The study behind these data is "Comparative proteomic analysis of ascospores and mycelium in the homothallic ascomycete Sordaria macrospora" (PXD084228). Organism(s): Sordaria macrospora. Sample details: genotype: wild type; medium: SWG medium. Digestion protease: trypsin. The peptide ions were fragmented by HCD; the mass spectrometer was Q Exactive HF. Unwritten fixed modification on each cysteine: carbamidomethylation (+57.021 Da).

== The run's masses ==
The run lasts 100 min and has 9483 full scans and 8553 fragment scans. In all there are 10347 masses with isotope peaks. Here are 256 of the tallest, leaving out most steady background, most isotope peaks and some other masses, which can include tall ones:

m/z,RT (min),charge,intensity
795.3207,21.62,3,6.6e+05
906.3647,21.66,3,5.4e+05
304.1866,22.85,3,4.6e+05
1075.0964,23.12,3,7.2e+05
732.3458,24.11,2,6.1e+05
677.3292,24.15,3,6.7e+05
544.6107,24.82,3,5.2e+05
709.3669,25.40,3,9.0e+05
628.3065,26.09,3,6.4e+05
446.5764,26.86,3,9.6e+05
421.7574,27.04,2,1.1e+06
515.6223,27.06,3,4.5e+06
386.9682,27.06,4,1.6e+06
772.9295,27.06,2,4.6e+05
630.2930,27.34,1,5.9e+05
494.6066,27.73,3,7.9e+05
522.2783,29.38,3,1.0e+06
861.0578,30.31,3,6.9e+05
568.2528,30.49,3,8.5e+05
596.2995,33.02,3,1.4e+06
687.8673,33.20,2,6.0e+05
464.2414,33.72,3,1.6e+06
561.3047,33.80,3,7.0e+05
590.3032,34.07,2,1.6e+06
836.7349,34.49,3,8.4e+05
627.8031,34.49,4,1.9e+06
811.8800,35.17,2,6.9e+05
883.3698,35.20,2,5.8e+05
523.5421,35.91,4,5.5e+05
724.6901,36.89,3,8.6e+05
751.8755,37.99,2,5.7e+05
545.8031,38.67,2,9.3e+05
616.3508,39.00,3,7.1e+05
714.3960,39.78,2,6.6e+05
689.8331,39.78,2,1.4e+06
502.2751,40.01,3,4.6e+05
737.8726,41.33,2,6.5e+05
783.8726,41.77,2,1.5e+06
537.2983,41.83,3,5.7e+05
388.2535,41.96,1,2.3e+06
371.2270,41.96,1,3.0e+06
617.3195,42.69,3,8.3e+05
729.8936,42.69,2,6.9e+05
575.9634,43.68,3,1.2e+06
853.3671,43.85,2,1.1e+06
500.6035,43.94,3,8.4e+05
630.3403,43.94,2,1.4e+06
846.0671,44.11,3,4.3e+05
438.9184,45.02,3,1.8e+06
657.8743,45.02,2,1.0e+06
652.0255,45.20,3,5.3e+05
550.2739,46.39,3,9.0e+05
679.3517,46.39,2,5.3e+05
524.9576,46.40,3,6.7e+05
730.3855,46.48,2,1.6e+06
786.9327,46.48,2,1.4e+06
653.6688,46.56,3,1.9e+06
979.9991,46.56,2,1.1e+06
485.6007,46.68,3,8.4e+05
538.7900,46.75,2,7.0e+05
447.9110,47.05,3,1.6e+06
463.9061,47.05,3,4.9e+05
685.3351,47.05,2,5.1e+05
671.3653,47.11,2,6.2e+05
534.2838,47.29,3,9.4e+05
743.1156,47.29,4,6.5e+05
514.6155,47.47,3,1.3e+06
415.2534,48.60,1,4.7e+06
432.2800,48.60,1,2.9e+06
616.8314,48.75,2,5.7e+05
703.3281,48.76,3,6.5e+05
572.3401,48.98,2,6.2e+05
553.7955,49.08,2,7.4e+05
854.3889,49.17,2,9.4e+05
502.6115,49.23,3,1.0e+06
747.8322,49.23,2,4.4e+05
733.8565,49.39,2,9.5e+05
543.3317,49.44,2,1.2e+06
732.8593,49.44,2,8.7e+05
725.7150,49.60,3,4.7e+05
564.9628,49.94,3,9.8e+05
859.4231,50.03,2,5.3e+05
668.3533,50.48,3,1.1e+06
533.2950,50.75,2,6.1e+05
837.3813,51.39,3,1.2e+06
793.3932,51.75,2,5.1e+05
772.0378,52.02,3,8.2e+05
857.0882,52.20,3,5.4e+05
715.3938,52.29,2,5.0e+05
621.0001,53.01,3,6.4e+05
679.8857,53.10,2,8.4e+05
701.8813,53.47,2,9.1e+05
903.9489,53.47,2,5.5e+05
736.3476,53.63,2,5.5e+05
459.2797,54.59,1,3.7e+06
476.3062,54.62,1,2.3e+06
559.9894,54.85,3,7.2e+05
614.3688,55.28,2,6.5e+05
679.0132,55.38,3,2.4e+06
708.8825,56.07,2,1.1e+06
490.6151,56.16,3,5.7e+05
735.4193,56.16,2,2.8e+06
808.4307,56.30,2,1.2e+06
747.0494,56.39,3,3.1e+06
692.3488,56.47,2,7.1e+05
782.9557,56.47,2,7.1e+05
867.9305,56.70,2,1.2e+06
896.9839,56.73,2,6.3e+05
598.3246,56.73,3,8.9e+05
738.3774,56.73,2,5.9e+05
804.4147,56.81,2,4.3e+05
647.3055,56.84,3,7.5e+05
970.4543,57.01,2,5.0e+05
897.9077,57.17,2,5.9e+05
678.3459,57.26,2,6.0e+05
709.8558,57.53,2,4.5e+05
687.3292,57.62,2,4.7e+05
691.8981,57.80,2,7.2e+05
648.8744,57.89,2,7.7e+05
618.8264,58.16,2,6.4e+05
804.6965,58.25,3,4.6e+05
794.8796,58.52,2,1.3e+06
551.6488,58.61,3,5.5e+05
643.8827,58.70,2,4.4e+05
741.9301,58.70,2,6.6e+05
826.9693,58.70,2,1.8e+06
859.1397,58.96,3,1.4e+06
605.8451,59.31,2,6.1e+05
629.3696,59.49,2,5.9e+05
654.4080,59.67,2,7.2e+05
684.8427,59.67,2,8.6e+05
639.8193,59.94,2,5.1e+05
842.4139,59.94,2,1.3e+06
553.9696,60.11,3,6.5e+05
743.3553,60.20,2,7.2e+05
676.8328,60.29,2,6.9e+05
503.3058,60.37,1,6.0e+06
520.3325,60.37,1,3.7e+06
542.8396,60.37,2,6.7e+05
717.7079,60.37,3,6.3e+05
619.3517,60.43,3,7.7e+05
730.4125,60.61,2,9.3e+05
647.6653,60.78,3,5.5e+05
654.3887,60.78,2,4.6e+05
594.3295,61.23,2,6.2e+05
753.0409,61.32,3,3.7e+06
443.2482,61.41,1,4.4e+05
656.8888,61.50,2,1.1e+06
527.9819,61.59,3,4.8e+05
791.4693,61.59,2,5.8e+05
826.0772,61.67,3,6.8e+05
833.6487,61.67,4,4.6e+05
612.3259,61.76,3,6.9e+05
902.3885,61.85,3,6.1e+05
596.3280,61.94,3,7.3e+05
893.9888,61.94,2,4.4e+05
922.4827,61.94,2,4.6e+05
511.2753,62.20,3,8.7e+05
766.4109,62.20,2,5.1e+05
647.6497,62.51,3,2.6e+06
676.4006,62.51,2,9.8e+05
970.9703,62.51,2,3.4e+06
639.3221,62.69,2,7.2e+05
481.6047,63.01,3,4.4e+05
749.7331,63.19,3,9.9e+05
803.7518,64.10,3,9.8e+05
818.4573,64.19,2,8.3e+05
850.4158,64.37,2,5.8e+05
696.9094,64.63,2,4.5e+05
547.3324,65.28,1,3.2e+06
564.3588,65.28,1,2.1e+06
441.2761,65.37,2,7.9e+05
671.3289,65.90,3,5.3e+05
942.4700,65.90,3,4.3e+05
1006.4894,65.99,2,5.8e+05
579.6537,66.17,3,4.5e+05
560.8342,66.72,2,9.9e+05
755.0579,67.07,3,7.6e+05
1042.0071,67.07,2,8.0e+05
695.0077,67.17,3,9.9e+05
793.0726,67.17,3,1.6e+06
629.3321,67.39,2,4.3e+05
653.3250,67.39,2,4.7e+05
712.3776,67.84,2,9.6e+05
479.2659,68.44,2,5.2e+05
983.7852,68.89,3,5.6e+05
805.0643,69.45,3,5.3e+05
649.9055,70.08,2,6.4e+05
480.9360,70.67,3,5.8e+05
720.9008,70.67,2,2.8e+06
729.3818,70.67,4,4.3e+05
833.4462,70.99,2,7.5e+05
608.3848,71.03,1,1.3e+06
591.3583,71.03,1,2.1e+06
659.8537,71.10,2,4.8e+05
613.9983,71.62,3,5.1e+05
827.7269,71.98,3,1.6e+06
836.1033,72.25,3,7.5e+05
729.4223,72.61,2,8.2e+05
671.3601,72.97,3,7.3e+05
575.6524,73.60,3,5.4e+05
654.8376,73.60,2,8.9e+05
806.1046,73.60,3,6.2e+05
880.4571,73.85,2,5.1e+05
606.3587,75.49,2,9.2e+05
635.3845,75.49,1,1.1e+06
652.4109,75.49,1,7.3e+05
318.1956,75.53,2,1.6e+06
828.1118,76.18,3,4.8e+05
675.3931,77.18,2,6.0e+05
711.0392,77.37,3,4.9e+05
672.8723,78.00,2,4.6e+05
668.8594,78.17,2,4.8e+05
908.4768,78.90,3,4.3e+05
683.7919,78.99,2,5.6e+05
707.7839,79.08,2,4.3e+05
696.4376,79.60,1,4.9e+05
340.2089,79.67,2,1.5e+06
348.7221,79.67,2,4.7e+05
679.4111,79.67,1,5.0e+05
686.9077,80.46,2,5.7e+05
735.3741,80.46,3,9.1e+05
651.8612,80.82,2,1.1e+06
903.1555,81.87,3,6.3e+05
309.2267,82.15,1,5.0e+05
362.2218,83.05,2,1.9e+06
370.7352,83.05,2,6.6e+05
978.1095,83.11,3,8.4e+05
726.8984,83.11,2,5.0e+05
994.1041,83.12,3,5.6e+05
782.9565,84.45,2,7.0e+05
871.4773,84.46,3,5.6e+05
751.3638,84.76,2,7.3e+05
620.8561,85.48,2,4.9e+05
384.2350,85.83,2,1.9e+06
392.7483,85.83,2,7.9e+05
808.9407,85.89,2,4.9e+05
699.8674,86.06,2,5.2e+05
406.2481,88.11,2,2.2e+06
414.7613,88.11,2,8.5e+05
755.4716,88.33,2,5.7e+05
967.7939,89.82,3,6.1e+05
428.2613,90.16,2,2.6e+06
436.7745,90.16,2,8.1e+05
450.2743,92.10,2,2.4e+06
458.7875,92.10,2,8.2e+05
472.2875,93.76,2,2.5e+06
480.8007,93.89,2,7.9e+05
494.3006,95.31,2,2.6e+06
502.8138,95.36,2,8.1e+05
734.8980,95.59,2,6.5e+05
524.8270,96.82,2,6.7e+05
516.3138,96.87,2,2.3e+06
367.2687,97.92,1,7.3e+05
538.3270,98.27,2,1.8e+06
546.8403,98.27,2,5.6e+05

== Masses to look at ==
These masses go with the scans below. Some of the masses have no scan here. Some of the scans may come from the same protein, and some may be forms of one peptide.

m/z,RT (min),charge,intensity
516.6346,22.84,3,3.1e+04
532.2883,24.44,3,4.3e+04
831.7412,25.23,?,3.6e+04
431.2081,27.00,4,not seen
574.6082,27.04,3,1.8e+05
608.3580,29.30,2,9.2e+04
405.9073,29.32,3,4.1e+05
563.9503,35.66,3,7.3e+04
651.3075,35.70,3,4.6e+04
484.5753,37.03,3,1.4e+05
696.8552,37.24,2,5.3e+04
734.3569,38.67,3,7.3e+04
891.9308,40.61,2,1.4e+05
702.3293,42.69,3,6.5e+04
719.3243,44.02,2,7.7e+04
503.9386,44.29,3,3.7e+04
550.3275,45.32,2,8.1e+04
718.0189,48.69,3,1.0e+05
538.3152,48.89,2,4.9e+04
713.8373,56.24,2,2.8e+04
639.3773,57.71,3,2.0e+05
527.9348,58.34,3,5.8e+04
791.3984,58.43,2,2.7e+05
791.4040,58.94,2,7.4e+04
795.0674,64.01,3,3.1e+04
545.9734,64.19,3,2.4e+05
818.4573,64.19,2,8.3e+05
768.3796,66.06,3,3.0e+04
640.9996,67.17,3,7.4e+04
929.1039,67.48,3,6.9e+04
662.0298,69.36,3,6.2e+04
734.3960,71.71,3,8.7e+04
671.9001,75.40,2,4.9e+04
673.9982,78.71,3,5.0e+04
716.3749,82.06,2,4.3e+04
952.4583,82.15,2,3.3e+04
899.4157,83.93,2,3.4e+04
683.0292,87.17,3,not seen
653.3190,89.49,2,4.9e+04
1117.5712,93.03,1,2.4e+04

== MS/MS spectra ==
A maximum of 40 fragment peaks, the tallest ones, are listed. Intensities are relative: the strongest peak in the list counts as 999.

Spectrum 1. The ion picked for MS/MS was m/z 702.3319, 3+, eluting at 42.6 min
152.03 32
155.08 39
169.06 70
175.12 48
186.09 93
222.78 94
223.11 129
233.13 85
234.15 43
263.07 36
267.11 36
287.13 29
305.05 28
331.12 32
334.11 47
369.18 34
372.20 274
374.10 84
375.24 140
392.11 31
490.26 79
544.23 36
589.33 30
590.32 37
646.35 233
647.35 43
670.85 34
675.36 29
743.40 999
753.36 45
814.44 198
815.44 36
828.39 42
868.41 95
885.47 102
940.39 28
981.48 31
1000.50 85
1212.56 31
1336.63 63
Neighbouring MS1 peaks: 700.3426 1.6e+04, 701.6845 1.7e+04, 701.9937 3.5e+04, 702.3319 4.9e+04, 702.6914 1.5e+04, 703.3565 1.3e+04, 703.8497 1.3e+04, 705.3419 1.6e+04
Best candidate: unassigned

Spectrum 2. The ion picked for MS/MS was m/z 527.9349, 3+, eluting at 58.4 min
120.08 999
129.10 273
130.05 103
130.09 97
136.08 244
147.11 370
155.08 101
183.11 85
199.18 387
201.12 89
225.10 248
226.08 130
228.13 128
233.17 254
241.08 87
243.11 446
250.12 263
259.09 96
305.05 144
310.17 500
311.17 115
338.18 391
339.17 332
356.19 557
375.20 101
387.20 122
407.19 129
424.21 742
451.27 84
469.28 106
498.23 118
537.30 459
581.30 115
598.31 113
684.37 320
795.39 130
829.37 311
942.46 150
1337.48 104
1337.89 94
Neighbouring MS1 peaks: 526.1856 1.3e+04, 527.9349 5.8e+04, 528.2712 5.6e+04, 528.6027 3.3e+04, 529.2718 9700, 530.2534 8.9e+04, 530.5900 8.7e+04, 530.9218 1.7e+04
Best candidate: QNLLEEGNFINYK
P(correct): 99%
Protein: Aconitate hydratase, mitochondrial (SMACR_03518, A0A8S9A201)
Fragment ions:
m/z 120.08: imm F
m/z 129.10: y1-H2O
m/z 130.09: y1-NH3
m/z 136.08: imm Y
m/z 147.11: y1
m/z 225.10: b2-H2O
m/z 226.08: b2-NH3
m/z 228.13: NL internal
m/z 241.08: EE-H2O internal
m/z 243.11: b2
m/z 259.09: EE internal
m/z 310.17: y2
m/z 338.18: b3-H2O
m/z 339.17: b3-NH3
m/z 356.19: b3
m/z 375.20: NFI internal
m/z 407.19: y3-NH3
m/z 424.21: y3
m/z 451.27: b4-H2O
m/z 469.28: b4
m/z 537.30: y4
m/z 598.31: b5
m/z 684.37: y5

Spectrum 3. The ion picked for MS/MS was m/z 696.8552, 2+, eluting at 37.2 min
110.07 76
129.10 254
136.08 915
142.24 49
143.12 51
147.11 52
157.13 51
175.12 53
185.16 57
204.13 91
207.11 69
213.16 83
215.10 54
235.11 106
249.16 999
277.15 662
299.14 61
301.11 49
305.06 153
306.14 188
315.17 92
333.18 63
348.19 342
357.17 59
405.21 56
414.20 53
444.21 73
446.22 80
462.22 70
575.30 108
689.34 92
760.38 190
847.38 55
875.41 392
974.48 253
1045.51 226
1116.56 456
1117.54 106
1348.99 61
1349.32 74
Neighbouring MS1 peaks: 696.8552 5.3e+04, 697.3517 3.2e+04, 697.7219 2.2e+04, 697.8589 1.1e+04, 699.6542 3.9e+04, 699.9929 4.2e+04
Best candidate: IYAAVDANLEEGK
P(correct): 99%
Protein: homoisocitrate dehydrogenase (SMACR_00496, A0A8S9A0K1)
Fragment ions:
m/z 129.10: y1-H2O
m/z 136.08: imm Y
m/z 147.11: y1
m/z 204.13: y2
m/z 207.11: YA-CO internal
m/z 215.10: VD internal
m/z 235.11: YA internal
m/z 249.16: a2
m/z 277.15: b2
m/z 301.11: DAN internal
m/z 306.14: YAA internal
m/z 315.17: y3-H2O
m/z 333.18: y3
m/z 348.19: b3
m/z 357.17: NLE internal
m/z 405.21: YAAV internal
m/z 414.20: DANL internal
m/z 444.21: y4-H2O
m/z 462.22: y4
m/z 575.30: y5
m/z 689.34: y6
m/z 760.38: y7
m/z 875.41: y8
m/z 974.48: y9
m/z 1045.51: y10
m/z 1116.56: y11

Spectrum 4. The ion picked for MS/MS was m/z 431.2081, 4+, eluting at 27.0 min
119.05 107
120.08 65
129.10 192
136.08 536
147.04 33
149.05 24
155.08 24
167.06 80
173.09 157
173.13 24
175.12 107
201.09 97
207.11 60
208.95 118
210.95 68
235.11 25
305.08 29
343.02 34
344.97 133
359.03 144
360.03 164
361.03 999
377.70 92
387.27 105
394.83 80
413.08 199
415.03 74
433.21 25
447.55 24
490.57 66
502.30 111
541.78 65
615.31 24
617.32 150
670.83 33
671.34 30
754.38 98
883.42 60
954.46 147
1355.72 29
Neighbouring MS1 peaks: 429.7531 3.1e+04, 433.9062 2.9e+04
Best candidate: YAEEFKAEHDDLVR
P(correct): 99%
Protein: Transketolase (SMACR_04018, A0A8S8ZPE7)
Fragment ions:
m/z 120.08: imm F
m/z 136.08: imm Y
m/z 175.12: y1
m/z 207.11: a2
m/z 235.11: b2
m/z 377.70: y6^2+
m/z 387.27: y3
m/z 433.21: y7-H2O^2+
m/z 502.30: y4
m/z 541.78: y9^2+
m/z 615.31: y10^2+
m/z 617.32: y5
m/z 670.83: y11-H2O^2+
m/z 754.38: y6
m/z 883.42: y7
m/z 954.46: y8

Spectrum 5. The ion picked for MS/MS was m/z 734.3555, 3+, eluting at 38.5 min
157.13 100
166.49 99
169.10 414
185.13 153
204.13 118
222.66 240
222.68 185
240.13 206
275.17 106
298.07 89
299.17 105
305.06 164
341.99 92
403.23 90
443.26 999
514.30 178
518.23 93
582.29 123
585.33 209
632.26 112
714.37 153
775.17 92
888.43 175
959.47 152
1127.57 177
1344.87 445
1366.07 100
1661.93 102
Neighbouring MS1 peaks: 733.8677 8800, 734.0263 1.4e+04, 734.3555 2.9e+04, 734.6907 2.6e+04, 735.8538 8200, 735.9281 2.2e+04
Best candidate: IAIWPCFAM[+15.9949]THAYLAYQK isolated at M+1
P(correct): 35%
Protein: Phosphoenolpyruvate/pyruvate domain-containing protein (SMACR_02238, A0A8S8ZGY3), if the peptide is right
Fragment ions:
m/z 157.13: a2
m/z 185.13: b2
m/z 275.17: y2
m/z 888.43: b7
m/z 959.47: b8

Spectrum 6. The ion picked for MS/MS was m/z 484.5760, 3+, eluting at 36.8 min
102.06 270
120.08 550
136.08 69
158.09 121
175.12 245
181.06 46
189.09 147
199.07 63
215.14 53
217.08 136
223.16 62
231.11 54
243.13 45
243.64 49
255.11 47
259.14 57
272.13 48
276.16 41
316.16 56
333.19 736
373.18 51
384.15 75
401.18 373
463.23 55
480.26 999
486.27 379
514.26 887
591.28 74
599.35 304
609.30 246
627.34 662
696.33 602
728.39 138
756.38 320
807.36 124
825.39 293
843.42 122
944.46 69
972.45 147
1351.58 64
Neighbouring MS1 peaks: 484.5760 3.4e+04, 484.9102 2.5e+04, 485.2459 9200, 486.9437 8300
Best candidate: DREILESEFGTR
P(correct): 99%
Protein: Conidiation-specific protein 6 (SMACR_03185, A0A8S9A3E4)
Fragment ions:
m/z 102.06: imm E
m/z 120.08: imm F
m/z 158.09: y1-NH3
m/z 175.12: y1
m/z 189.09: ES-CO internal
m/z 199.07: ES-H2O internal
m/z 215.14: EI-CO internal
m/z 217.08: ES internal
m/z 243.13: EI internal
m/z 255.11: b2-NH3
m/z 259.14: y2-NH3
m/z 272.13: b2
m/z 316.16: y3-NH3
m/z 333.19: y3
m/z 373.18: a3
m/z 384.15: b3-NH3
m/z 401.18: b3
m/z 463.23: y4-NH3
m/z 480.26: y4
m/z 486.27: a4
m/z 514.26: b4
m/z 591.28: y5-H2O
m/z 599.35: a5
m/z 609.30: y5
m/z 627.34: b5
m/z 696.33: y6
m/z 728.39: a6
m/z 756.38: b6
m/z 807.36: y7-H2O
m/z 843.42: b7
m/z 944.46: a8
m/z 972.45: b8

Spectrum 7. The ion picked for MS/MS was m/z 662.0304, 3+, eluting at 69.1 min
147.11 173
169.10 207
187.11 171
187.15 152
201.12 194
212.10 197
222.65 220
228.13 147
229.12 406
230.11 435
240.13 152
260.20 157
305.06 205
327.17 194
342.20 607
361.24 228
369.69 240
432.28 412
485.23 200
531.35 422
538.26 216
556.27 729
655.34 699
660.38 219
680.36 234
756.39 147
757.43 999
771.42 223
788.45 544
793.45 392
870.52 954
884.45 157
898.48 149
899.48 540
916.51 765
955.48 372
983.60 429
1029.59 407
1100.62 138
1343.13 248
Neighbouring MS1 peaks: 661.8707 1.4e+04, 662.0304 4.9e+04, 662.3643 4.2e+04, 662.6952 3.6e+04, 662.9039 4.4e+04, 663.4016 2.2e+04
Best candidate: APAASSAVTQALQQEVATLK
P(correct): 99%
Protein: EB1 C-terminal domain-containing protein (SMACR_06655, A0A8S8ZU95)
Fragment ions:
m/z 147.11: y1
m/z 169.10: b2
m/z 201.12: VT internal
m/z 212.10: TQ-H2O internal
m/z 229.12: EV internal
m/z 230.11: TQ internal
m/z 240.13: b3
m/z 260.20: y2
m/z 327.17: PAAS internal
m/z 361.24: y3
m/z 432.28: y4
m/z 485.23: b6
m/z 531.35: y5
m/z 538.26: b7-H2O
m/z 556.27: b7
m/z 655.34: b8
m/z 660.38: y6
m/z 756.39: b9
m/z 771.42: y7-NH3
m/z 788.45: y7
m/z 884.45: b10
m/z 899.48: y8-NH3
m/z 916.51: y8
m/z 955.48: b11
m/z 1029.59: y9
m/z 1100.62: y10

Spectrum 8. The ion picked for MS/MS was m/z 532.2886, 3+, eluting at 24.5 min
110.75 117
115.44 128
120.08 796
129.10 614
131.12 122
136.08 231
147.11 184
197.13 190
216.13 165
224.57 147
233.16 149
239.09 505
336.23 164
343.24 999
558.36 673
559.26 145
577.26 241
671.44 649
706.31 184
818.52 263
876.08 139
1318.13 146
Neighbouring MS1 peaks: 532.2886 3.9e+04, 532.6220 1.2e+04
Best candidate: M[+15.9949]KETAEAFLSKPVK
P(correct): 99%
Protein: Iron-sulfur cluster biogenesis chaperone, mitochondrial (SMACR_03781, A0A8S8ZHR6)
Fragment ions:
m/z 120.08: imm F
m/z 129.10: y1-H2O
m/z 147.11: y1
m/z 197.13: PV internal
m/z 216.13: SK internal
m/z 336.23: y6^2+
m/z 343.24: y3
m/z 558.36: y5
m/z 559.26: b5-H2O
m/z 577.26: b5
m/z 671.44: y6
m/z 706.31: b6
m/z 818.52: y7

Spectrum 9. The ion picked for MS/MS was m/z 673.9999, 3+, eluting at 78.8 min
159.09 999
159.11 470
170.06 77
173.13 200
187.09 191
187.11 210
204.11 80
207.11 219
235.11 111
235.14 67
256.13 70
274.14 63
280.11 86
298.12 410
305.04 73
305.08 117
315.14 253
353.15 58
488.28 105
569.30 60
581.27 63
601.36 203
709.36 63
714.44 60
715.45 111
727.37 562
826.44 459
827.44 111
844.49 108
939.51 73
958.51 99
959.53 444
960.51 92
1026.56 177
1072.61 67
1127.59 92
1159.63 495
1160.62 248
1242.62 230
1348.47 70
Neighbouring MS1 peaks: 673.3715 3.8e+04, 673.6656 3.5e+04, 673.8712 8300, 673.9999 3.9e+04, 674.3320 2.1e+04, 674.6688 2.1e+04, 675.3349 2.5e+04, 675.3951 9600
Best candidate: not identified

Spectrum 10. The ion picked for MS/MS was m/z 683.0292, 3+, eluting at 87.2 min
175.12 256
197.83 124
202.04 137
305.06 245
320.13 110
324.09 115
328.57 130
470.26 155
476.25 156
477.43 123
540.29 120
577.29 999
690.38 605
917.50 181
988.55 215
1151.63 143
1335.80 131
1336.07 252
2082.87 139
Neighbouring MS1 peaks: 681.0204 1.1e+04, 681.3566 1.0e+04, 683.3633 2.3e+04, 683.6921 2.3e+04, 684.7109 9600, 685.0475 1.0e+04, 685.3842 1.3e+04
Best candidate: ADLGLTPEVYANLLTSVDR
P(correct): 90%
Protein: Carrier domain-containing protein (SMACR_07671, A0A8S9A141)
Fragment ions:
m/z 175.12: y1
m/z 470.26: b5
m/z 476.25: y4
m/z 577.29: y5
m/z 690.38: y6
m/z 917.50: y8
m/z 988.55: y9
m/z 1151.63: y10

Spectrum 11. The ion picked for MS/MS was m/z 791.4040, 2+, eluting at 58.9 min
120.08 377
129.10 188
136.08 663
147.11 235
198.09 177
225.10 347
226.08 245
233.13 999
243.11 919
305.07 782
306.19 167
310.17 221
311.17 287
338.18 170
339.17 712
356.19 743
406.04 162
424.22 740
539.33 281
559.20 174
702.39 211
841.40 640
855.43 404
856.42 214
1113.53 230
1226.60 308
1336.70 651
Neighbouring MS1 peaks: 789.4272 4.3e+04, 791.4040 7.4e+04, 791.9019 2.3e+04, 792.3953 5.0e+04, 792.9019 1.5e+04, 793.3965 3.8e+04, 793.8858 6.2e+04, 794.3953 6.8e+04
Same neutral mass as scan 2, in a different charge state. Shared peaks include that scan's b2, b3, y1, y2 and y3.
Best candidate: QNLLEEGNFINYK
P(correct): 99%
Protein: Aconitate hydratase, mitochondrial (SMACR_03518, A0A8S9A201)
Fragment ions:
m/z 120.08: imm F
m/z 129.10: y1-H2O
m/z 136.08: imm Y
m/z 147.11: y1
m/z 225.10: b2-H2O
m/z 226.08: b2-NH3
m/z 243.11: b2
m/z 310.17: y2
m/z 338.18: b3-H2O
m/z 339.17: b3-NH3
m/z 356.19: b3
m/z 424.22: y3
m/z 855.43: y7
m/z 1113.53: y9
m/z 1226.60: y10

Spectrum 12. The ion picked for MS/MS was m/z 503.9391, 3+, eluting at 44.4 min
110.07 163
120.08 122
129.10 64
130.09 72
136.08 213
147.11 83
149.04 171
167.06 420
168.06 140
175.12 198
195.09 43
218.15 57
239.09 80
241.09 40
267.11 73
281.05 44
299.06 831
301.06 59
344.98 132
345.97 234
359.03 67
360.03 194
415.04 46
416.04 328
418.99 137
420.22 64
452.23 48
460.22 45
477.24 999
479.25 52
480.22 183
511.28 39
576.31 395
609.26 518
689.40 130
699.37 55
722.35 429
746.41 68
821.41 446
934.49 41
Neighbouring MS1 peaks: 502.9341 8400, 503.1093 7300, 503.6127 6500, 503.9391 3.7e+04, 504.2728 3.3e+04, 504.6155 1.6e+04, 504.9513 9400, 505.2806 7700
Best candidate: [+27.9949]-SQVHEIVLVGGSTR
P(correct): 70%
Alternative assignments: S[+27.9949]QVHEIVLVGGSTR [15%]
Protein: Heat shock protein 70 (SMACR_08900, A0A8S8ZGZ7)
Fragment ions (top candidate):
m/z 110.07: imm H
m/z 175.12: y1
m/z 267.11: HE internal
m/z 420.22: y4
m/z 452.23: a4
m/z 460.22: y5-NH3
m/z 477.24: y5
m/z 480.22: b4
m/z 576.31: y6
m/z 609.26: b5
m/z 689.40: y7
m/z 722.35: b6
m/z 821.41: b7
m/z 934.49: b8

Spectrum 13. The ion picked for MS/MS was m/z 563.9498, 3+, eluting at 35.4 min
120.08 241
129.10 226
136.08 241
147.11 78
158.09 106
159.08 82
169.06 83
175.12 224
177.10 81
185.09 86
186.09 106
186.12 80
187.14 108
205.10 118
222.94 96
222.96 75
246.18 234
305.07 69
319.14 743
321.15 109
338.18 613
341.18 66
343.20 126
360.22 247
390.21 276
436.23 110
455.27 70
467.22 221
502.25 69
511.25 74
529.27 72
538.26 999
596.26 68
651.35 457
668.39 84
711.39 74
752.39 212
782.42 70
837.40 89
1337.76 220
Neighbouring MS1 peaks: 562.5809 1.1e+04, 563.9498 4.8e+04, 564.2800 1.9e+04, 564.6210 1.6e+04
Best candidate: GQLHCIGATTLAEYR
P(correct): 99%
Protein: Clp R domain-containing protein (SMACR_08097, A0A8S8ZQW4)
Fragment ions:
m/z 136.08: imm Y
m/z 158.09: a2
m/z 169.06: b2-NH3
m/z 175.12: y1
m/z 186.09: b2
m/z 321.15: y2-NH3
m/z 338.18: y2
m/z 343.20: IGAT internal
m/z 436.23: b4
m/z 467.22: y3
m/z 511.25: b10-H2O^2+
m/z 538.26: y4
m/z 596.26: b5
m/z 651.35: y5
m/z 752.39: y6
m/z 837.40: b8

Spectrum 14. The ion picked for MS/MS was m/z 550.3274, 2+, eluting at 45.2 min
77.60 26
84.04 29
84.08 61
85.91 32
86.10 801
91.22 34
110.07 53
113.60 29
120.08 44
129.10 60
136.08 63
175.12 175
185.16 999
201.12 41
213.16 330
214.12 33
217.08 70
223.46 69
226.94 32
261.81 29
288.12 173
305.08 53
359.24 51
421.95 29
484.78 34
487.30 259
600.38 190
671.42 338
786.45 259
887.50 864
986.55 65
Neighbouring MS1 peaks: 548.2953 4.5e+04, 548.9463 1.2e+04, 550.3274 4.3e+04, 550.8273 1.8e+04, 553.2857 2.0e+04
Best candidate: LVTDAIQAIR
P(correct): 99%
Protein: Clp R domain-containing protein (SMACR_08097, A0A8S8ZQW4)
Fragment ions:
m/z 84.04: imm Q-NH3
m/z 86.10: imm L/I
m/z 175.12: y1
m/z 185.16: a2
m/z 201.12: VT internal
m/z 213.16: b2
m/z 217.08: TD internal
m/z 288.12: TDA internal
m/z 359.24: y3
m/z 484.78: y9-H2O^2+
m/z 487.30: y4
m/z 600.38: y5
m/z 671.42: y6
m/z 786.45: y7
m/z 887.50: y8
m/z 986.55: y9

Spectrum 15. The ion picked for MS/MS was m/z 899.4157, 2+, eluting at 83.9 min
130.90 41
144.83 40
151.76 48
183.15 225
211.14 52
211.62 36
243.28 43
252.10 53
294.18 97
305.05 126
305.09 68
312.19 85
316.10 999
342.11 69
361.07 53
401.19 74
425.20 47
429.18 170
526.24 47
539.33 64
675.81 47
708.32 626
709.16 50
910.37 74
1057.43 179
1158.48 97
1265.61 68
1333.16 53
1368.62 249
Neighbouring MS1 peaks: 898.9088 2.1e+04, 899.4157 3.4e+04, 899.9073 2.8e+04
Best candidate: QGMLPLTFSDPADYDK
P(correct): 90%
Protein: Aconitate hydratase, mitochondrial (SMACR_03518, A0A8S9A201)
Fragment ions:
m/z 294.18: PLT-H2O internal
m/z 312.19: PLT internal
m/z 425.20: y3
m/z 675.81: y12-H2O^2+
m/z 708.32: y6
m/z 910.37: y8
m/z 1057.43: y9
m/z 1158.48: y10
m/z 1368.62: y12

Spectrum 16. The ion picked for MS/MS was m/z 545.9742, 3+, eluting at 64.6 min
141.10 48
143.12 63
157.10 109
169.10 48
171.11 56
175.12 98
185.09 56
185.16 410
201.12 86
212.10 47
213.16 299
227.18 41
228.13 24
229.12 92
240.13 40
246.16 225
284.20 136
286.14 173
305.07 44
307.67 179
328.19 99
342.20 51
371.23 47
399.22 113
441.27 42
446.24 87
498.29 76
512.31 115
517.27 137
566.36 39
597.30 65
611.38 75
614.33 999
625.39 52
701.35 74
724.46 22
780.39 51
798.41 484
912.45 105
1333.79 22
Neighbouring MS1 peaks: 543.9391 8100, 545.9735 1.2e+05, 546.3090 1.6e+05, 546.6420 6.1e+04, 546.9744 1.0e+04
Best candidate: VLAVDLLNPSPAAEAR
P(correct): 99%
Protein: 40S ribosomal protein S27 (SMACR_01302, A0A8S8ZXK5)
Fragment ions:
m/z 141.10: PA-CO internal
m/z 143.12: AV-CO internal
m/z 157.10: PS-CO internal
m/z 169.10: PA internal
m/z 171.11: AV internal
m/z 175.12: y1
m/z 185.09: PS internal
m/z 185.16: a2
m/z 201.12: DL-CO internal
m/z 212.10: NP internal
m/z 213.16: b2
m/z 227.18: LL internal
m/z 228.13: LN internal
m/z 229.12: DL internal
m/z 240.13: PAA internal
m/z 246.16: y2
m/z 284.20: b3
m/z 286.14: AVD internal
m/z 307.67: y6^2+
m/z 328.19: VDL internal
m/z 342.20: DLL internal
m/z 399.22: LAVD internal
m/z 441.27: VDLL internal
m/z 446.24: y4
m/z 498.29: b5
m/z 517.27: y5
m/z 597.30: y6-NH3
m/z 611.38: b6
m/z 614.33: y6
m/z 701.35: y7
m/z 724.46: b7
m/z 780.39: y8-H2O
m/z 798.41: y8
m/z 912.45: y9

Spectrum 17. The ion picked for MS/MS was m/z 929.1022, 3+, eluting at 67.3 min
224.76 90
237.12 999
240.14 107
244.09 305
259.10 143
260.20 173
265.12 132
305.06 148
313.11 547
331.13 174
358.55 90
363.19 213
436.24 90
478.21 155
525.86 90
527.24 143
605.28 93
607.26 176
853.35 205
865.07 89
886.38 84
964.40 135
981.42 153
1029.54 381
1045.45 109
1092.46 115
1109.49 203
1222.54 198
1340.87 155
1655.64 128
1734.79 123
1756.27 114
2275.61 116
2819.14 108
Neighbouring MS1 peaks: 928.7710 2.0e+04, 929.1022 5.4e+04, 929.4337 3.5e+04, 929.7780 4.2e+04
Best candidate: DQSITIASGSGLSESEIQQM[+15.9949]VEDSEK isolated at M+1
P(correct): 90%
Protein: Iron-sulfur cluster biogenesis chaperone, mitochondrial (SMACR_03781, A0A8S8ZHR6)
Fragment ions:
m/z 244.09: b2
m/z 313.11: b3-H2O
m/z 331.13: b3
m/z 363.19: y3
m/z 478.21: y4
m/z 527.24: b5-H2O
m/z 607.26: y5
m/z 853.35: y7
m/z 964.40: y8-NH3
m/z 981.42: y8
m/z 1092.46: y9-NH3
m/z 1109.49: y9
m/z 1222.54: y10

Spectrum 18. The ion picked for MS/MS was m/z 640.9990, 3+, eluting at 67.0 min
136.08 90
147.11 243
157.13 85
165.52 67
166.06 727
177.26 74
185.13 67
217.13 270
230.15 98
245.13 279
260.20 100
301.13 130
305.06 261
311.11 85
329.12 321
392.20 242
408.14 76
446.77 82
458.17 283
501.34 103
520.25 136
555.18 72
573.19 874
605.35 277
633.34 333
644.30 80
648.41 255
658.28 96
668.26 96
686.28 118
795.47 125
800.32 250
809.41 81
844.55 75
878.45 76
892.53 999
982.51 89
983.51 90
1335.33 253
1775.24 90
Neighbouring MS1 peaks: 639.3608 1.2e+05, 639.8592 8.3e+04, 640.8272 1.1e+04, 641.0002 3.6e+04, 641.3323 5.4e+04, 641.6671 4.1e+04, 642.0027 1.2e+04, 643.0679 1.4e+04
Best candidate: [+27.9949]-HYEDLNTKPFFAGLIK
P(correct): 90%
Protein: Nucleoside diphosphate kinase (SMACR_04392, A0A8S8ZKY4)
Fragment ions:
m/z 136.08: imm Y
m/z 147.11: y1
m/z 166.06: b1
m/z 217.13: PF-CO internal
m/z 230.15: TK internal
m/z 245.13: PF internal
m/z 260.20: y2
m/z 301.13: a2
m/z 311.11: b2-H2O
m/z 329.12: b2
m/z 392.20: PFF internal
m/z 408.14: YED internal
m/z 446.77: y8^2+
m/z 458.17: b3
m/z 501.34: y5
m/z 520.25: PFFAG internal
m/z 555.18: b4-H2O
m/z 573.19: b4
m/z 633.34: PFFAGL internal
m/z 648.41: y6
m/z 658.28: a5
m/z 668.26: b5-H2O
m/z 686.28: b5
m/z 795.47: y7
m/z 800.32: b6
m/z 892.53: y8

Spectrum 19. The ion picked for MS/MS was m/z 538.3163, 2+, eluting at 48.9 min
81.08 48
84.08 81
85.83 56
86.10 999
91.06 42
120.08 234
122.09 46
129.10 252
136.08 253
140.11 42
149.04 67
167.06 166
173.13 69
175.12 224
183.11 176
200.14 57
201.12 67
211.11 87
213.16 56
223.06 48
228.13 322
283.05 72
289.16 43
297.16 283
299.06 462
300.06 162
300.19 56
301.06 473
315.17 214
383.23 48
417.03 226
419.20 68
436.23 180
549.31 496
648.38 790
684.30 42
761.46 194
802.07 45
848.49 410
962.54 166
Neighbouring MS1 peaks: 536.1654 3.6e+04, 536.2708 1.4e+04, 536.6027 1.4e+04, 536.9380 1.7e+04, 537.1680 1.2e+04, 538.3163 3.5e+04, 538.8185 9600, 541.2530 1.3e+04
Best candidate: INSIVIFNR
P(correct): 99%
Protein: Clp R domain-containing protein (SMACR_08097, A0A8S8ZQW4)
Fragment ions:
m/z 86.10: imm L/I
m/z 120.08: imm F
m/z 173.13: SI-CO internal
m/z 175.12: y1
m/z 183.11: SI-H2O internal
m/z 200.14: a2
m/z 201.12: SI internal
m/z 211.11: b2-NH3
m/z 213.16: IV internal
m/z 228.13: b2
m/z 289.16: y2
m/z 297.16: b3-H2O
m/z 300.19: SIV internal
m/z 315.17: b3
m/z 419.20: y3-NH3
m/z 436.23: y3
m/z 549.31: y4
m/z 648.38: y5
m/z 761.46: y6
m/z 848.49: y7
m/z 962.54: y8

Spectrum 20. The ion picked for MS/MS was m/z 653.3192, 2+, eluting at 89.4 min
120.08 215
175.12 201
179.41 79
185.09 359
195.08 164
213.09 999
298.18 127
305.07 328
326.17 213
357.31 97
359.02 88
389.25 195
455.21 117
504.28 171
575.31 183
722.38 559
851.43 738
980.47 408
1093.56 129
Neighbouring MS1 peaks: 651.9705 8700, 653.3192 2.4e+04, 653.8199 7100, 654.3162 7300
Best candidate: [+27.9949]-SPLEEFADTLR
P(correct): 85%
Protein: Small ribosomal subunit protein uS5 (SMACR_07419, A0A8S8ZMB3)
Fragment ions:
m/z 120.08: imm F
m/z 175.12: y1
m/z 185.09: a2
m/z 195.08: b2-H2O
m/z 213.09: b2
m/z 298.18: a3
m/z 326.17: b3
m/z 389.25: y3
m/z 455.21: b4
m/z 504.28: y4
m/z 575.31: y5
m/z 722.38: y6
m/z 851.43: y7
m/z 980.47: y8
m/z 1093.56: y9

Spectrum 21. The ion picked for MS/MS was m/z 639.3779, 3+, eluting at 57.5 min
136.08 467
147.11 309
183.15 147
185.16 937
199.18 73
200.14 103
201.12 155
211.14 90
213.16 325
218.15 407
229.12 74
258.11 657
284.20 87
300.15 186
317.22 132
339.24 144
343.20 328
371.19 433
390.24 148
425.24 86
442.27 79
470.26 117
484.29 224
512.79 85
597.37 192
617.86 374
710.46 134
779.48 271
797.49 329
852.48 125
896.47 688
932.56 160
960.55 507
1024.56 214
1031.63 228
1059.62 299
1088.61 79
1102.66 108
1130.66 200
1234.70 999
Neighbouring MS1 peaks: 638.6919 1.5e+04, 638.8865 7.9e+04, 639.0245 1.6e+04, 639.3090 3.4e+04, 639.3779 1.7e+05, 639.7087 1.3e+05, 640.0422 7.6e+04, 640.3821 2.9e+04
Best candidate: VIAADLVPIKPYTTSSLK
P(correct): 90%
Protein: laccase (SMACR_03641, A0A8S8ZFG7)
Fragment ions:
m/z 136.08: imm Y
m/z 147.11: y1
m/z 183.15: PI-CO internal
m/z 185.16: a2
m/z 201.12: SL internal
m/z 211.14: PI internal
m/z 213.16: b2
m/z 229.12: DL internal
m/z 258.11: AAD internal
m/z 284.20: b3
m/z 300.15: ADL internal
m/z 339.24: PIK internal
m/z 371.19: IAAD internal
m/z 425.24: DLVP internal
m/z 442.27: a5
m/z 470.26: b5
m/z 512.79: y9^2+
m/z 617.86: y11^2+
m/z 852.48: y16^2+
m/z 896.47: y8
m/z 1024.56: y9
m/z 1234.70: y11
Apparently also in the isolation window: RVLDLISYVAK [z=2] - y2 218.15, y3 317.22, b4 484.29, b5 597.37, b6 710.46, b7 797.49, b8 960.55, b9 1059.62, b10 1130.66

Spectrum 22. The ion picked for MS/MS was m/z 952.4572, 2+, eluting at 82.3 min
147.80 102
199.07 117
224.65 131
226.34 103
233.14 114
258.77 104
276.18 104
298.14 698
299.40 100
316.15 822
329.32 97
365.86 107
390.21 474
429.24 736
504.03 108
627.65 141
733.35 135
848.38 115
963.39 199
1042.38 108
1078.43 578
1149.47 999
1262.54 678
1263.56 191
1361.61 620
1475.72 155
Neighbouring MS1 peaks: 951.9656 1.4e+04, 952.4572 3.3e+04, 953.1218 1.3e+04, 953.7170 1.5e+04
Best candidate: VSELQMPRAYFYPM[+15.9949]R
P(correct): 20%
Alternative assignments: VSELQM[+15.9949]PRAYFYPMR [15%]
Protein: Uncharacterized protein (SMACR_08942, A0A8S8ZM25), if the peptide is right
Fragment ions (top candidate):
m/z 298.14: b3-H2O
m/z 316.15: b3
m/z 429.24: b4
m/z 1475.72: y11

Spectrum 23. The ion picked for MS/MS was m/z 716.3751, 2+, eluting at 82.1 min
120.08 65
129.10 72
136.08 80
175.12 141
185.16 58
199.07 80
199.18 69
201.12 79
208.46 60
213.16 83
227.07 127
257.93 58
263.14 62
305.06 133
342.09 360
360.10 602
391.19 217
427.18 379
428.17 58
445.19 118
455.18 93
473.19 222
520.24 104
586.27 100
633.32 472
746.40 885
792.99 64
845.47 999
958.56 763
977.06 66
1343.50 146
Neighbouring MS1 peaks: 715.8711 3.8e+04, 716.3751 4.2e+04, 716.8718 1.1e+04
Best candidate: EDDILVLLESER isolated at M+1
P(correct): 90%
Protein: 40S ribosomal protein S28 (SMACR_03312, A0A8S8ZXU8)
Fragment ions:
m/z 175.12: y1
m/z 185.16: LV-CO internal
m/z 213.16: LV internal
m/z 227.07: b2-H2O
m/z 342.09: b3-H2O
m/z 360.10: b3
m/z 391.19: y3
m/z 445.19: a4
m/z 455.18: b4-H2O
m/z 473.19: b4
m/z 520.24: y4
m/z 586.27: b5
m/z 633.32: y5
m/z 746.40: y6
m/z 845.47: y7
m/z 958.56: y8

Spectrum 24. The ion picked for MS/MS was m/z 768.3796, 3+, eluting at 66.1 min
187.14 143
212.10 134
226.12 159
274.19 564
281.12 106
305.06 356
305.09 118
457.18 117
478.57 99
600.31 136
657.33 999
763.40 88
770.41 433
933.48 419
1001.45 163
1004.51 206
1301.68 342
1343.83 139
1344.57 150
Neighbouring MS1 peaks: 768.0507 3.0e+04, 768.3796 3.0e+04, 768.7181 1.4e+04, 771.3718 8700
Best candidate: VCGAPAPNSFPTVAYIGPNDVR isolated at M+1
P(correct): 90%
Protein: Carrier domain-containing protein (SMACR_07671, A0A8S9A141)
Fragment ions:
m/z 212.10: PN internal
m/z 226.12: GAP internal
m/z 274.19: y2
m/z 600.31: y5
m/z 657.33: y6
m/z 770.41: y7
m/z 933.48: y8
m/z 1001.45: b10
m/z 1004.51: y9
m/z 1301.68: y12

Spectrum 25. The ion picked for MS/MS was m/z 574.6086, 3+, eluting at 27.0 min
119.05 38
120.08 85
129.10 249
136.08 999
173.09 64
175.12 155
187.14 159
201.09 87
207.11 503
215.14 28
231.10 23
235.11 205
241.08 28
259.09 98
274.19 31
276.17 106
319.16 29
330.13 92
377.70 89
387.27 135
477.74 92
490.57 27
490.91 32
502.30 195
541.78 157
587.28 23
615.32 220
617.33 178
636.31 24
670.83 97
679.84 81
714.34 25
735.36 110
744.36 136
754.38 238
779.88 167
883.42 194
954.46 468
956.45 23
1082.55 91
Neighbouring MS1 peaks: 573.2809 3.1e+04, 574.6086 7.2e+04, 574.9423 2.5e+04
The same neutral mass as scan 4, at another charge and at about the same time. Recurring here: scan 4's y4, y5, y6, y6^2+, y7, y8, y9^2+ and y10^2+.
Best candidate: YAEEFKAEHDDLVR
P(correct): 99%
Protein: Transketolase (SMACR_04018, A0A8S8ZPE7)
Fragment ions:
m/z 120.08: imm F
m/z 136.08: imm Y
m/z 173.09: AE-CO internal
m/z 175.12: y1
m/z 201.09: AE internal
m/z 207.11: a2
m/z 231.10: EE-CO internal
m/z 235.11: b2
m/z 241.08: EE-H2O internal
m/z 259.09: EE internal
m/z 274.19: y2
m/z 276.17: FK internal
m/z 330.13: AEE internal
m/z 377.70: y6^2+
m/z 387.27: y3
m/z 477.74: y8^2+
m/z 502.30: y4
m/z 541.78: y9^2+
m/z 615.32: y10^2+
m/z 617.33: y5
m/z 670.83: y11-H2O^2+
m/z 679.84: y11^2+
m/z 735.36: y12-H2O^2+
m/z 744.36: y12^2+
m/z 754.38: y6
m/z 779.88: y13^2+
m/z 883.42: y7
m/z 954.46: y8

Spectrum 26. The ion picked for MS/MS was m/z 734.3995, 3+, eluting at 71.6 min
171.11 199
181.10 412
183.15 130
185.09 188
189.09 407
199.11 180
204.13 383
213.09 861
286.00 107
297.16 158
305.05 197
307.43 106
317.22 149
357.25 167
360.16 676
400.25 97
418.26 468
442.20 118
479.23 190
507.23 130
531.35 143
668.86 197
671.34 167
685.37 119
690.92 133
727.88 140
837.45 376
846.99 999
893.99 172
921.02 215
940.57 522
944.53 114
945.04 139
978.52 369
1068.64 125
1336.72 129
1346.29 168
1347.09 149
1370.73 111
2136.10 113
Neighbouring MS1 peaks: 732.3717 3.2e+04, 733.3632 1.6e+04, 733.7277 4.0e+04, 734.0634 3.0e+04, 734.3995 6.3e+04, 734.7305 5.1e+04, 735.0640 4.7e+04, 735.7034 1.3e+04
Best candidate: DTPTLGFTHYQPAQLITIGK
P(correct): 90%
Protein: Adenylosuccinate lyase (SMACR_05360, A0A8S8ZNG2)
Fragment ions:
m/z 189.09: a2
m/z 204.13: y2
m/z 297.16: QPA internal
m/z 317.22: y3
m/z 400.25: y4-H2O
m/z 418.26: y4
m/z 531.35: y5
m/z 837.45: y15^2+
m/z 893.99: y16^2+
m/z 940.57: y9
m/z 944.53: y17^2+
m/z 1068.64: y10

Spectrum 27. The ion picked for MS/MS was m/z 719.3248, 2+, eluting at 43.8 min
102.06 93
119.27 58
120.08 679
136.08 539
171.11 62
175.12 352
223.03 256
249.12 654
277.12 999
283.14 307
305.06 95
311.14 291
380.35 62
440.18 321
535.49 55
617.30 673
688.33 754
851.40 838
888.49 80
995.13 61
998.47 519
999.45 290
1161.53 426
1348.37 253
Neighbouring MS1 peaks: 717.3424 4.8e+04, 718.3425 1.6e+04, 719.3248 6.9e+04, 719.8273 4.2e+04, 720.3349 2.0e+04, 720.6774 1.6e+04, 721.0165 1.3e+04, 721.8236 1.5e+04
Best candidate: FEYFYAGGQAER
P(correct): 99%
Protein: FAD-binding PCMH-type domain-containing protein (SMACR_07193, A0A8S8ZNW0)
Fragment ions:
m/z 102.06: imm E
m/z 120.08: imm F
m/z 136.08: imm Y
m/z 175.12: y1
m/z 249.12: a2
m/z 277.12: b2
m/z 283.14: YF-CO internal
m/z 311.14: YF internal
m/z 440.18: b3
m/z 617.30: y6
m/z 688.33: y7
m/z 851.40: y8
m/z 998.47: y9
m/z 1161.53: y10

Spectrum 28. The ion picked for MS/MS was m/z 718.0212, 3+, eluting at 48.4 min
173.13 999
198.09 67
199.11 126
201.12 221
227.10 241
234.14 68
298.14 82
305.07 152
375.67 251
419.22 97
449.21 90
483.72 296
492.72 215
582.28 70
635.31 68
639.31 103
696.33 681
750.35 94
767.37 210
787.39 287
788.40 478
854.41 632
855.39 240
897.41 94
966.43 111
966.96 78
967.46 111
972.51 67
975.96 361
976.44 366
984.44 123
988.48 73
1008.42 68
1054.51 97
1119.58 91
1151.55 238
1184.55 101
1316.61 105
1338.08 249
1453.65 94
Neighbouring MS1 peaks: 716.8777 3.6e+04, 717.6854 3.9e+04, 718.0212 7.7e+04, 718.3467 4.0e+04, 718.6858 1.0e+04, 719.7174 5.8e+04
Best candidate: TVPEASLHDFSISAGGYGQSK isolated at M+1
P(correct): 99%
Protein: Carrier domain-containing protein (SMACR_07671, A0A8S9A141)
Fragment ions:
m/z 173.13: a2
m/z 199.11: PE-CO internal
m/z 201.12: b2
m/z 227.10: PE internal
m/z 234.14: y2
m/z 298.14: PEA internal
m/z 375.67: y8-NH3^2+
m/z 419.22: y4
m/z 582.28: y5
m/z 635.31: PEASLH internal
m/z 639.31: y6
m/z 696.33: y7
m/z 750.35: y8-NH3
m/z 767.37: y8
m/z 854.41: y9
m/z 966.96: y19-H2O^2+
m/z 967.46: y19-NH3^2+
m/z 975.96: y19^2+
m/z 1054.51: y11
m/z 1184.55: b11
m/z 1316.61: y13
m/z 1453.65: y14

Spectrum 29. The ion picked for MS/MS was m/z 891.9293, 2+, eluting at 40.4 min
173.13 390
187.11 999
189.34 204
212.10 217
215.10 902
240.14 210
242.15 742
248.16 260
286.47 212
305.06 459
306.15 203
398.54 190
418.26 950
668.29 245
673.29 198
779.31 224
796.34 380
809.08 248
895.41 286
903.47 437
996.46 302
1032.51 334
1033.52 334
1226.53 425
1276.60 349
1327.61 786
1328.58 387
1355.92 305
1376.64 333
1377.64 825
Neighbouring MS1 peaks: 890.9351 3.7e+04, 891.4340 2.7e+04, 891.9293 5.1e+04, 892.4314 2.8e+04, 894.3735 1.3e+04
Best candidate: DVLQTTETVQEDNYK
P(correct): 90%
Protein: FAD-binding PCMH-type domain-containing protein (SMACR_07193, A0A8S8ZNW0)
Fragment ions:
m/z 187.11: a2
m/z 215.10: b2
m/z 668.29: y5
m/z 779.31: y6-NH3
m/z 796.34: y6
m/z 895.41: y7
m/z 996.46: y8
m/z 1226.53: y10
m/z 1327.61: y11

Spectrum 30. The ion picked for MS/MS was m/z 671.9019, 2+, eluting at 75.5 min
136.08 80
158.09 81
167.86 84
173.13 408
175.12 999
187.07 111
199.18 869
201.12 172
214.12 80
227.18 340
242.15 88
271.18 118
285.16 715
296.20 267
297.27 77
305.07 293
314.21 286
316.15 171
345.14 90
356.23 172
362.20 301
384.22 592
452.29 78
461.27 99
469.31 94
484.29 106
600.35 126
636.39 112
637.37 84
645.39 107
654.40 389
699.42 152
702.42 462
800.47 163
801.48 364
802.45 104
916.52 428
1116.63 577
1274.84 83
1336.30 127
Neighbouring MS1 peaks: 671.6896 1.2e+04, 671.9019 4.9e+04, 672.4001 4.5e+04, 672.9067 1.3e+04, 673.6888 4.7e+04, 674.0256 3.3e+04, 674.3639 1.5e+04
Best candidate: LLSLDVGALVAGSK
P(correct): 99%
Protein: Clp R domain-containing protein (SMACR_08097, A0A8S8ZQW4)
Fragment ions:
m/z 173.13: LS-CO internal
m/z 199.18: a2
m/z 201.12: LS internal
m/z 227.18: b2
m/z 242.15: GAL internal
m/z 296.20: b3-H2O
m/z 314.21: b3
m/z 316.15: SLD internal
m/z 362.20: y4
m/z 461.27: y5
m/z 645.39: y7
m/z 702.42: y8
m/z 801.48: y9
m/z 916.52: y10
m/z 1116.63: y12

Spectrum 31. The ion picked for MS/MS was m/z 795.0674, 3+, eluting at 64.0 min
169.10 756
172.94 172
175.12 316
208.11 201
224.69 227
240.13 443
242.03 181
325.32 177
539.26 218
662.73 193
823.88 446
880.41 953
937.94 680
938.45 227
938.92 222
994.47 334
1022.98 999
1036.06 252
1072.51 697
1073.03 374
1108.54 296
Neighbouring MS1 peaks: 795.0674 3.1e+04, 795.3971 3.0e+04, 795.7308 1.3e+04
Best candidate: APAVGIDLGTTYSCVGVFREDR
P(correct): 90%
Protein: Heat shock protein 70 (SMACR_08900, A0A8S8ZGZ7)
Fragment ions:
m/z 169.10: b2
m/z 175.12: y1
m/z 240.13: b3
m/z 823.88: y14^2+
m/z 880.41: y15^2+
m/z 937.94: y16^2+
m/z 994.47: y17^2+
m/z 1022.98: y18^2+
m/z 1072.51: y19^2+

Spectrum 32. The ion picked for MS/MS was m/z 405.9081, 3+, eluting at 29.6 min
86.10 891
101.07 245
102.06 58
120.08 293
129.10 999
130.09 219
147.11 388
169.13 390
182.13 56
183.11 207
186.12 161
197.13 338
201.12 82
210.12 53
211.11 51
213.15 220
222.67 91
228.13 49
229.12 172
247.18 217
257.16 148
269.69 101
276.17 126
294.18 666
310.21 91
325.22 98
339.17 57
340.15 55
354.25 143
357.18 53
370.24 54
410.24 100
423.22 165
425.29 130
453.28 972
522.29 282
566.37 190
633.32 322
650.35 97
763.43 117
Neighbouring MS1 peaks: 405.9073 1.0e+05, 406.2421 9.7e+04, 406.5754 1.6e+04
Best candidate: AGKPVIQVEFK
P(correct): 99%
Protein: Heat shock protein 70 (SMACR_08900, A0A8S8ZGZ7)
Fragment ions:
m/z 86.10: imm L/I
m/z 101.07: a2
m/z 102.06: imm E
m/z 120.08: b3-H2O^2+
m/z 129.10: y1-H2O
m/z 130.09: y1-NH3
m/z 147.11: y1
m/z 169.13: PV-CO internal
m/z 186.12: GK internal
m/z 197.13: PV internal
m/z 201.12: VE-CO internal
m/z 211.11: VE-H2O internal
m/z 228.13: QV internal
m/z 229.12: VE internal
m/z 257.16: b3
m/z 276.17: y2-H2O
m/z 294.18: y2
m/z 310.21: PVI internal
m/z 325.22: KPV internal
m/z 339.17: QVE-H2O internal
m/z 357.18: QVE internal
m/z 423.22: y3
m/z 425.29: a5
m/z 453.28: b5
m/z 522.29: y4
m/z 566.37: b6
m/z 633.32: y5-NH3
m/z 650.35: y5
m/z 763.43: y6

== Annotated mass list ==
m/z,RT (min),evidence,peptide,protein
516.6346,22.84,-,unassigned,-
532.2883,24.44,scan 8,M[+15.9949]KETAEAFLSKPVK,"Iron-sulfur cluster biogenesis chaperone, mitochondrial (A0A8S8ZHR6)"
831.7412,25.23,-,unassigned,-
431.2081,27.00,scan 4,YAEEFKAEHDDLVR,Transketolase (A0A8S8ZPE7)
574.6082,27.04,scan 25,YAEEFKAEHDDLVR,Transketolase (A0A8S8ZPE7)
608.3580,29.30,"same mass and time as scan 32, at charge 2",AGKPVIQVEFK,Heat shock protein 70 (A0A8S8ZGZ7)
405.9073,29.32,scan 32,AGKPVIQVEFK,Heat shock protein 70 (A0A8S8ZGZ7)
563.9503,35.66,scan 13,GQLHCIGATTLAEYR,Clp R domain-containing protein (A0A8S8ZQW4)
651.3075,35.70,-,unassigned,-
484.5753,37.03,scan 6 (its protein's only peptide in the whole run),DREILESEFGTR,Conidiation-specific protein 6 (A0A8S9A3E4) (rests on one peptide)
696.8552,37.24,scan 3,IYAAVDANLEEGK,homoisocitrate dehydrogenase (A0A8S9A0K1)
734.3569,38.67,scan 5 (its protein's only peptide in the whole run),IAIWPCFAM[+15.9949]THAYLAYQK isolated at M+1 (only a guess),"Phosphoenolpyruvate/pyruvate domain-containing protein (A0A8S8ZGY3), if the peptide is right (rests on one peptide)"
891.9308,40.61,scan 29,DVLQTTETVQEDNYK,FAD-binding PCMH-type domain-containing protein (A0A8S8ZNW0)
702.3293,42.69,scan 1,unassigned,-
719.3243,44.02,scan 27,FEYFYAGGQAER,FAD-binding PCMH-type domain-containing protein (A0A8S8ZNW0)
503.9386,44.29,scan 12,[+27.9949]-SQVHEIVLVGGSTR (site uncertain),Heat shock protein 70 (A0A8S8ZGZ7)
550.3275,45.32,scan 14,LVTDAIQAIR,Clp R domain-containing protein (A0A8S8ZQW4)
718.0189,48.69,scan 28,TVPEASLHDFSISAGGYGQSK isolated at M+1,Carrier domain-containing protein (A0A8S9A141)
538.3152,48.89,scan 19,INSIVIFNR,Clp R domain-containing protein (A0A8S8ZQW4)
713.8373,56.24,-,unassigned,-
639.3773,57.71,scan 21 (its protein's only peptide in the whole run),VIAADLVPIKPYTTSSLK,laccase (A0A8S8ZFG7) (rests on one peptide)
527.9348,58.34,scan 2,QNLLEEGNFINYK,"Aconitate hydratase, mitochondrial (A0A8S9A201)"
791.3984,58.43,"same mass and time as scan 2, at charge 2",QNLLEEGNFINYK,"Aconitate hydratase, mitochondrial (A0A8S9A201)"
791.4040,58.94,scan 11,QNLLEEGNFINYK,"Aconitate hydratase, mitochondrial (A0A8S9A201)"
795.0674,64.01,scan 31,APAVGIDLGTTYSCVGVFREDR,Heat shock protein 70 (A0A8S8ZGZ7)
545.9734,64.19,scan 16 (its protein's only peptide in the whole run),VLAVDLLNPSPAAEAR,40S ribosomal protein S27 (A0A8S8ZXK5) (rests on one peptide)
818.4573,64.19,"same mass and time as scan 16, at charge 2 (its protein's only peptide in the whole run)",VLAVDLLNPSPAAEAR,40S ribosomal protein S27 (A0A8S8ZXK5) (rests on one peptide)
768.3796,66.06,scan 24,VCGAPAPNSFPTVAYIGPNDVR isolated at M+1,Carrier domain-containing protein (A0A8S9A141)
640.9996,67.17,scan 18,[+27.9949]-HYEDLNTKPFFAGLIK,Nucleoside diphosphate kinase (A0A8S8ZKY4)
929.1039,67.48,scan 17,DQSITIASGSGLSESEIQQM[+15.9949]VEDSEK isolated at M+1,"Iron-sulfur cluster biogenesis chaperone, mitochondrial (A0A8S8ZHR6)"
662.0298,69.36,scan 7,APAASSAVTQALQQEVATLK,EB1 C-terminal domain-containing protein (A0A8S8ZU95)
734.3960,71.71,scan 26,DTPTLGFTHYQPAQLITIGK,Adenylosuccinate lyase (A0A8S8ZNG2)
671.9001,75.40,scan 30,LLSLDVGALVAGSK,Clp R domain-containing protein (A0A8S8ZQW4)
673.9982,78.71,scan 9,unassigned,-
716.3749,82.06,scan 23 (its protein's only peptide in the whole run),EDDILVLLESER isolated at M+1,40S ribosomal protein S28 (A0A8S8ZXU8) (rests on one peptide)
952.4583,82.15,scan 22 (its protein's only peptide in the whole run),VSELQMPRAYFYPM[+15.9949]R (only a guess),"Uncharacterized protein (A0A8S8ZM25), if the peptide is right (rests on one peptide)"
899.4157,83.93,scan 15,QGMLPLTFSDPADYDK,"Aconitate hydratase, mitochondrial (A0A8S9A201)"
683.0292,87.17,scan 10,ADLGLTPEVYANLLTSVDR,Carrier domain-containing protein (A0A8S9A141)
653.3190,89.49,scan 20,[+27.9949]-SPLEEFADTLR,Small ribosomal subunit protein uS5 (A0A8S8ZMB3)
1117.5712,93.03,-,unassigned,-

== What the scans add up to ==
- Scans 2, 11 and 15: 2 peptides of Aconitate hydratase, mitochondrial (SMACR_03518, A0A8S9A201). These scans cover residues 38-50 and 669-684 of its 747 residues.
- Scans 8 and 17: 2 peptides of Iron-sulfur cluster biogenesis chaperone, mitochondrial (SMACR_03781, A0A8S8ZHR6). These scans cover residues 166-179 and 534-559 of its 669 residues.
- Scans 10, 24 and 28: 3 peptides of Carrier domain-containing protein (SMACR_07671, A0A8S9A141). These scans cover residues 65-86, 755-773 and 831-851 of its 1055 residues.
- Scans 12, 31 and 32: 3 peptides of Heat shock protein 70 (SMACR_08900, A0A8S8ZGZ7). These scans cover residues 2-23, 96-106 and 327-340 of its 647 residues.
- Scans 13, 14, 19 and 30: 4 peptides of Clp R domain-containing protein (SMACR_08097, A0A8S8ZQW4). These scans cover residues 151-160, 255-268, 325-339 and 789-797 of its 926 residues.
- Scans 27 and 29: 2 peptides of FAD-binding PCMH-type domain-containing protein (SMACR_07193, A0A8S8ZNW0). These scans cover residues 421-432 and 443-457 of its 658 residues.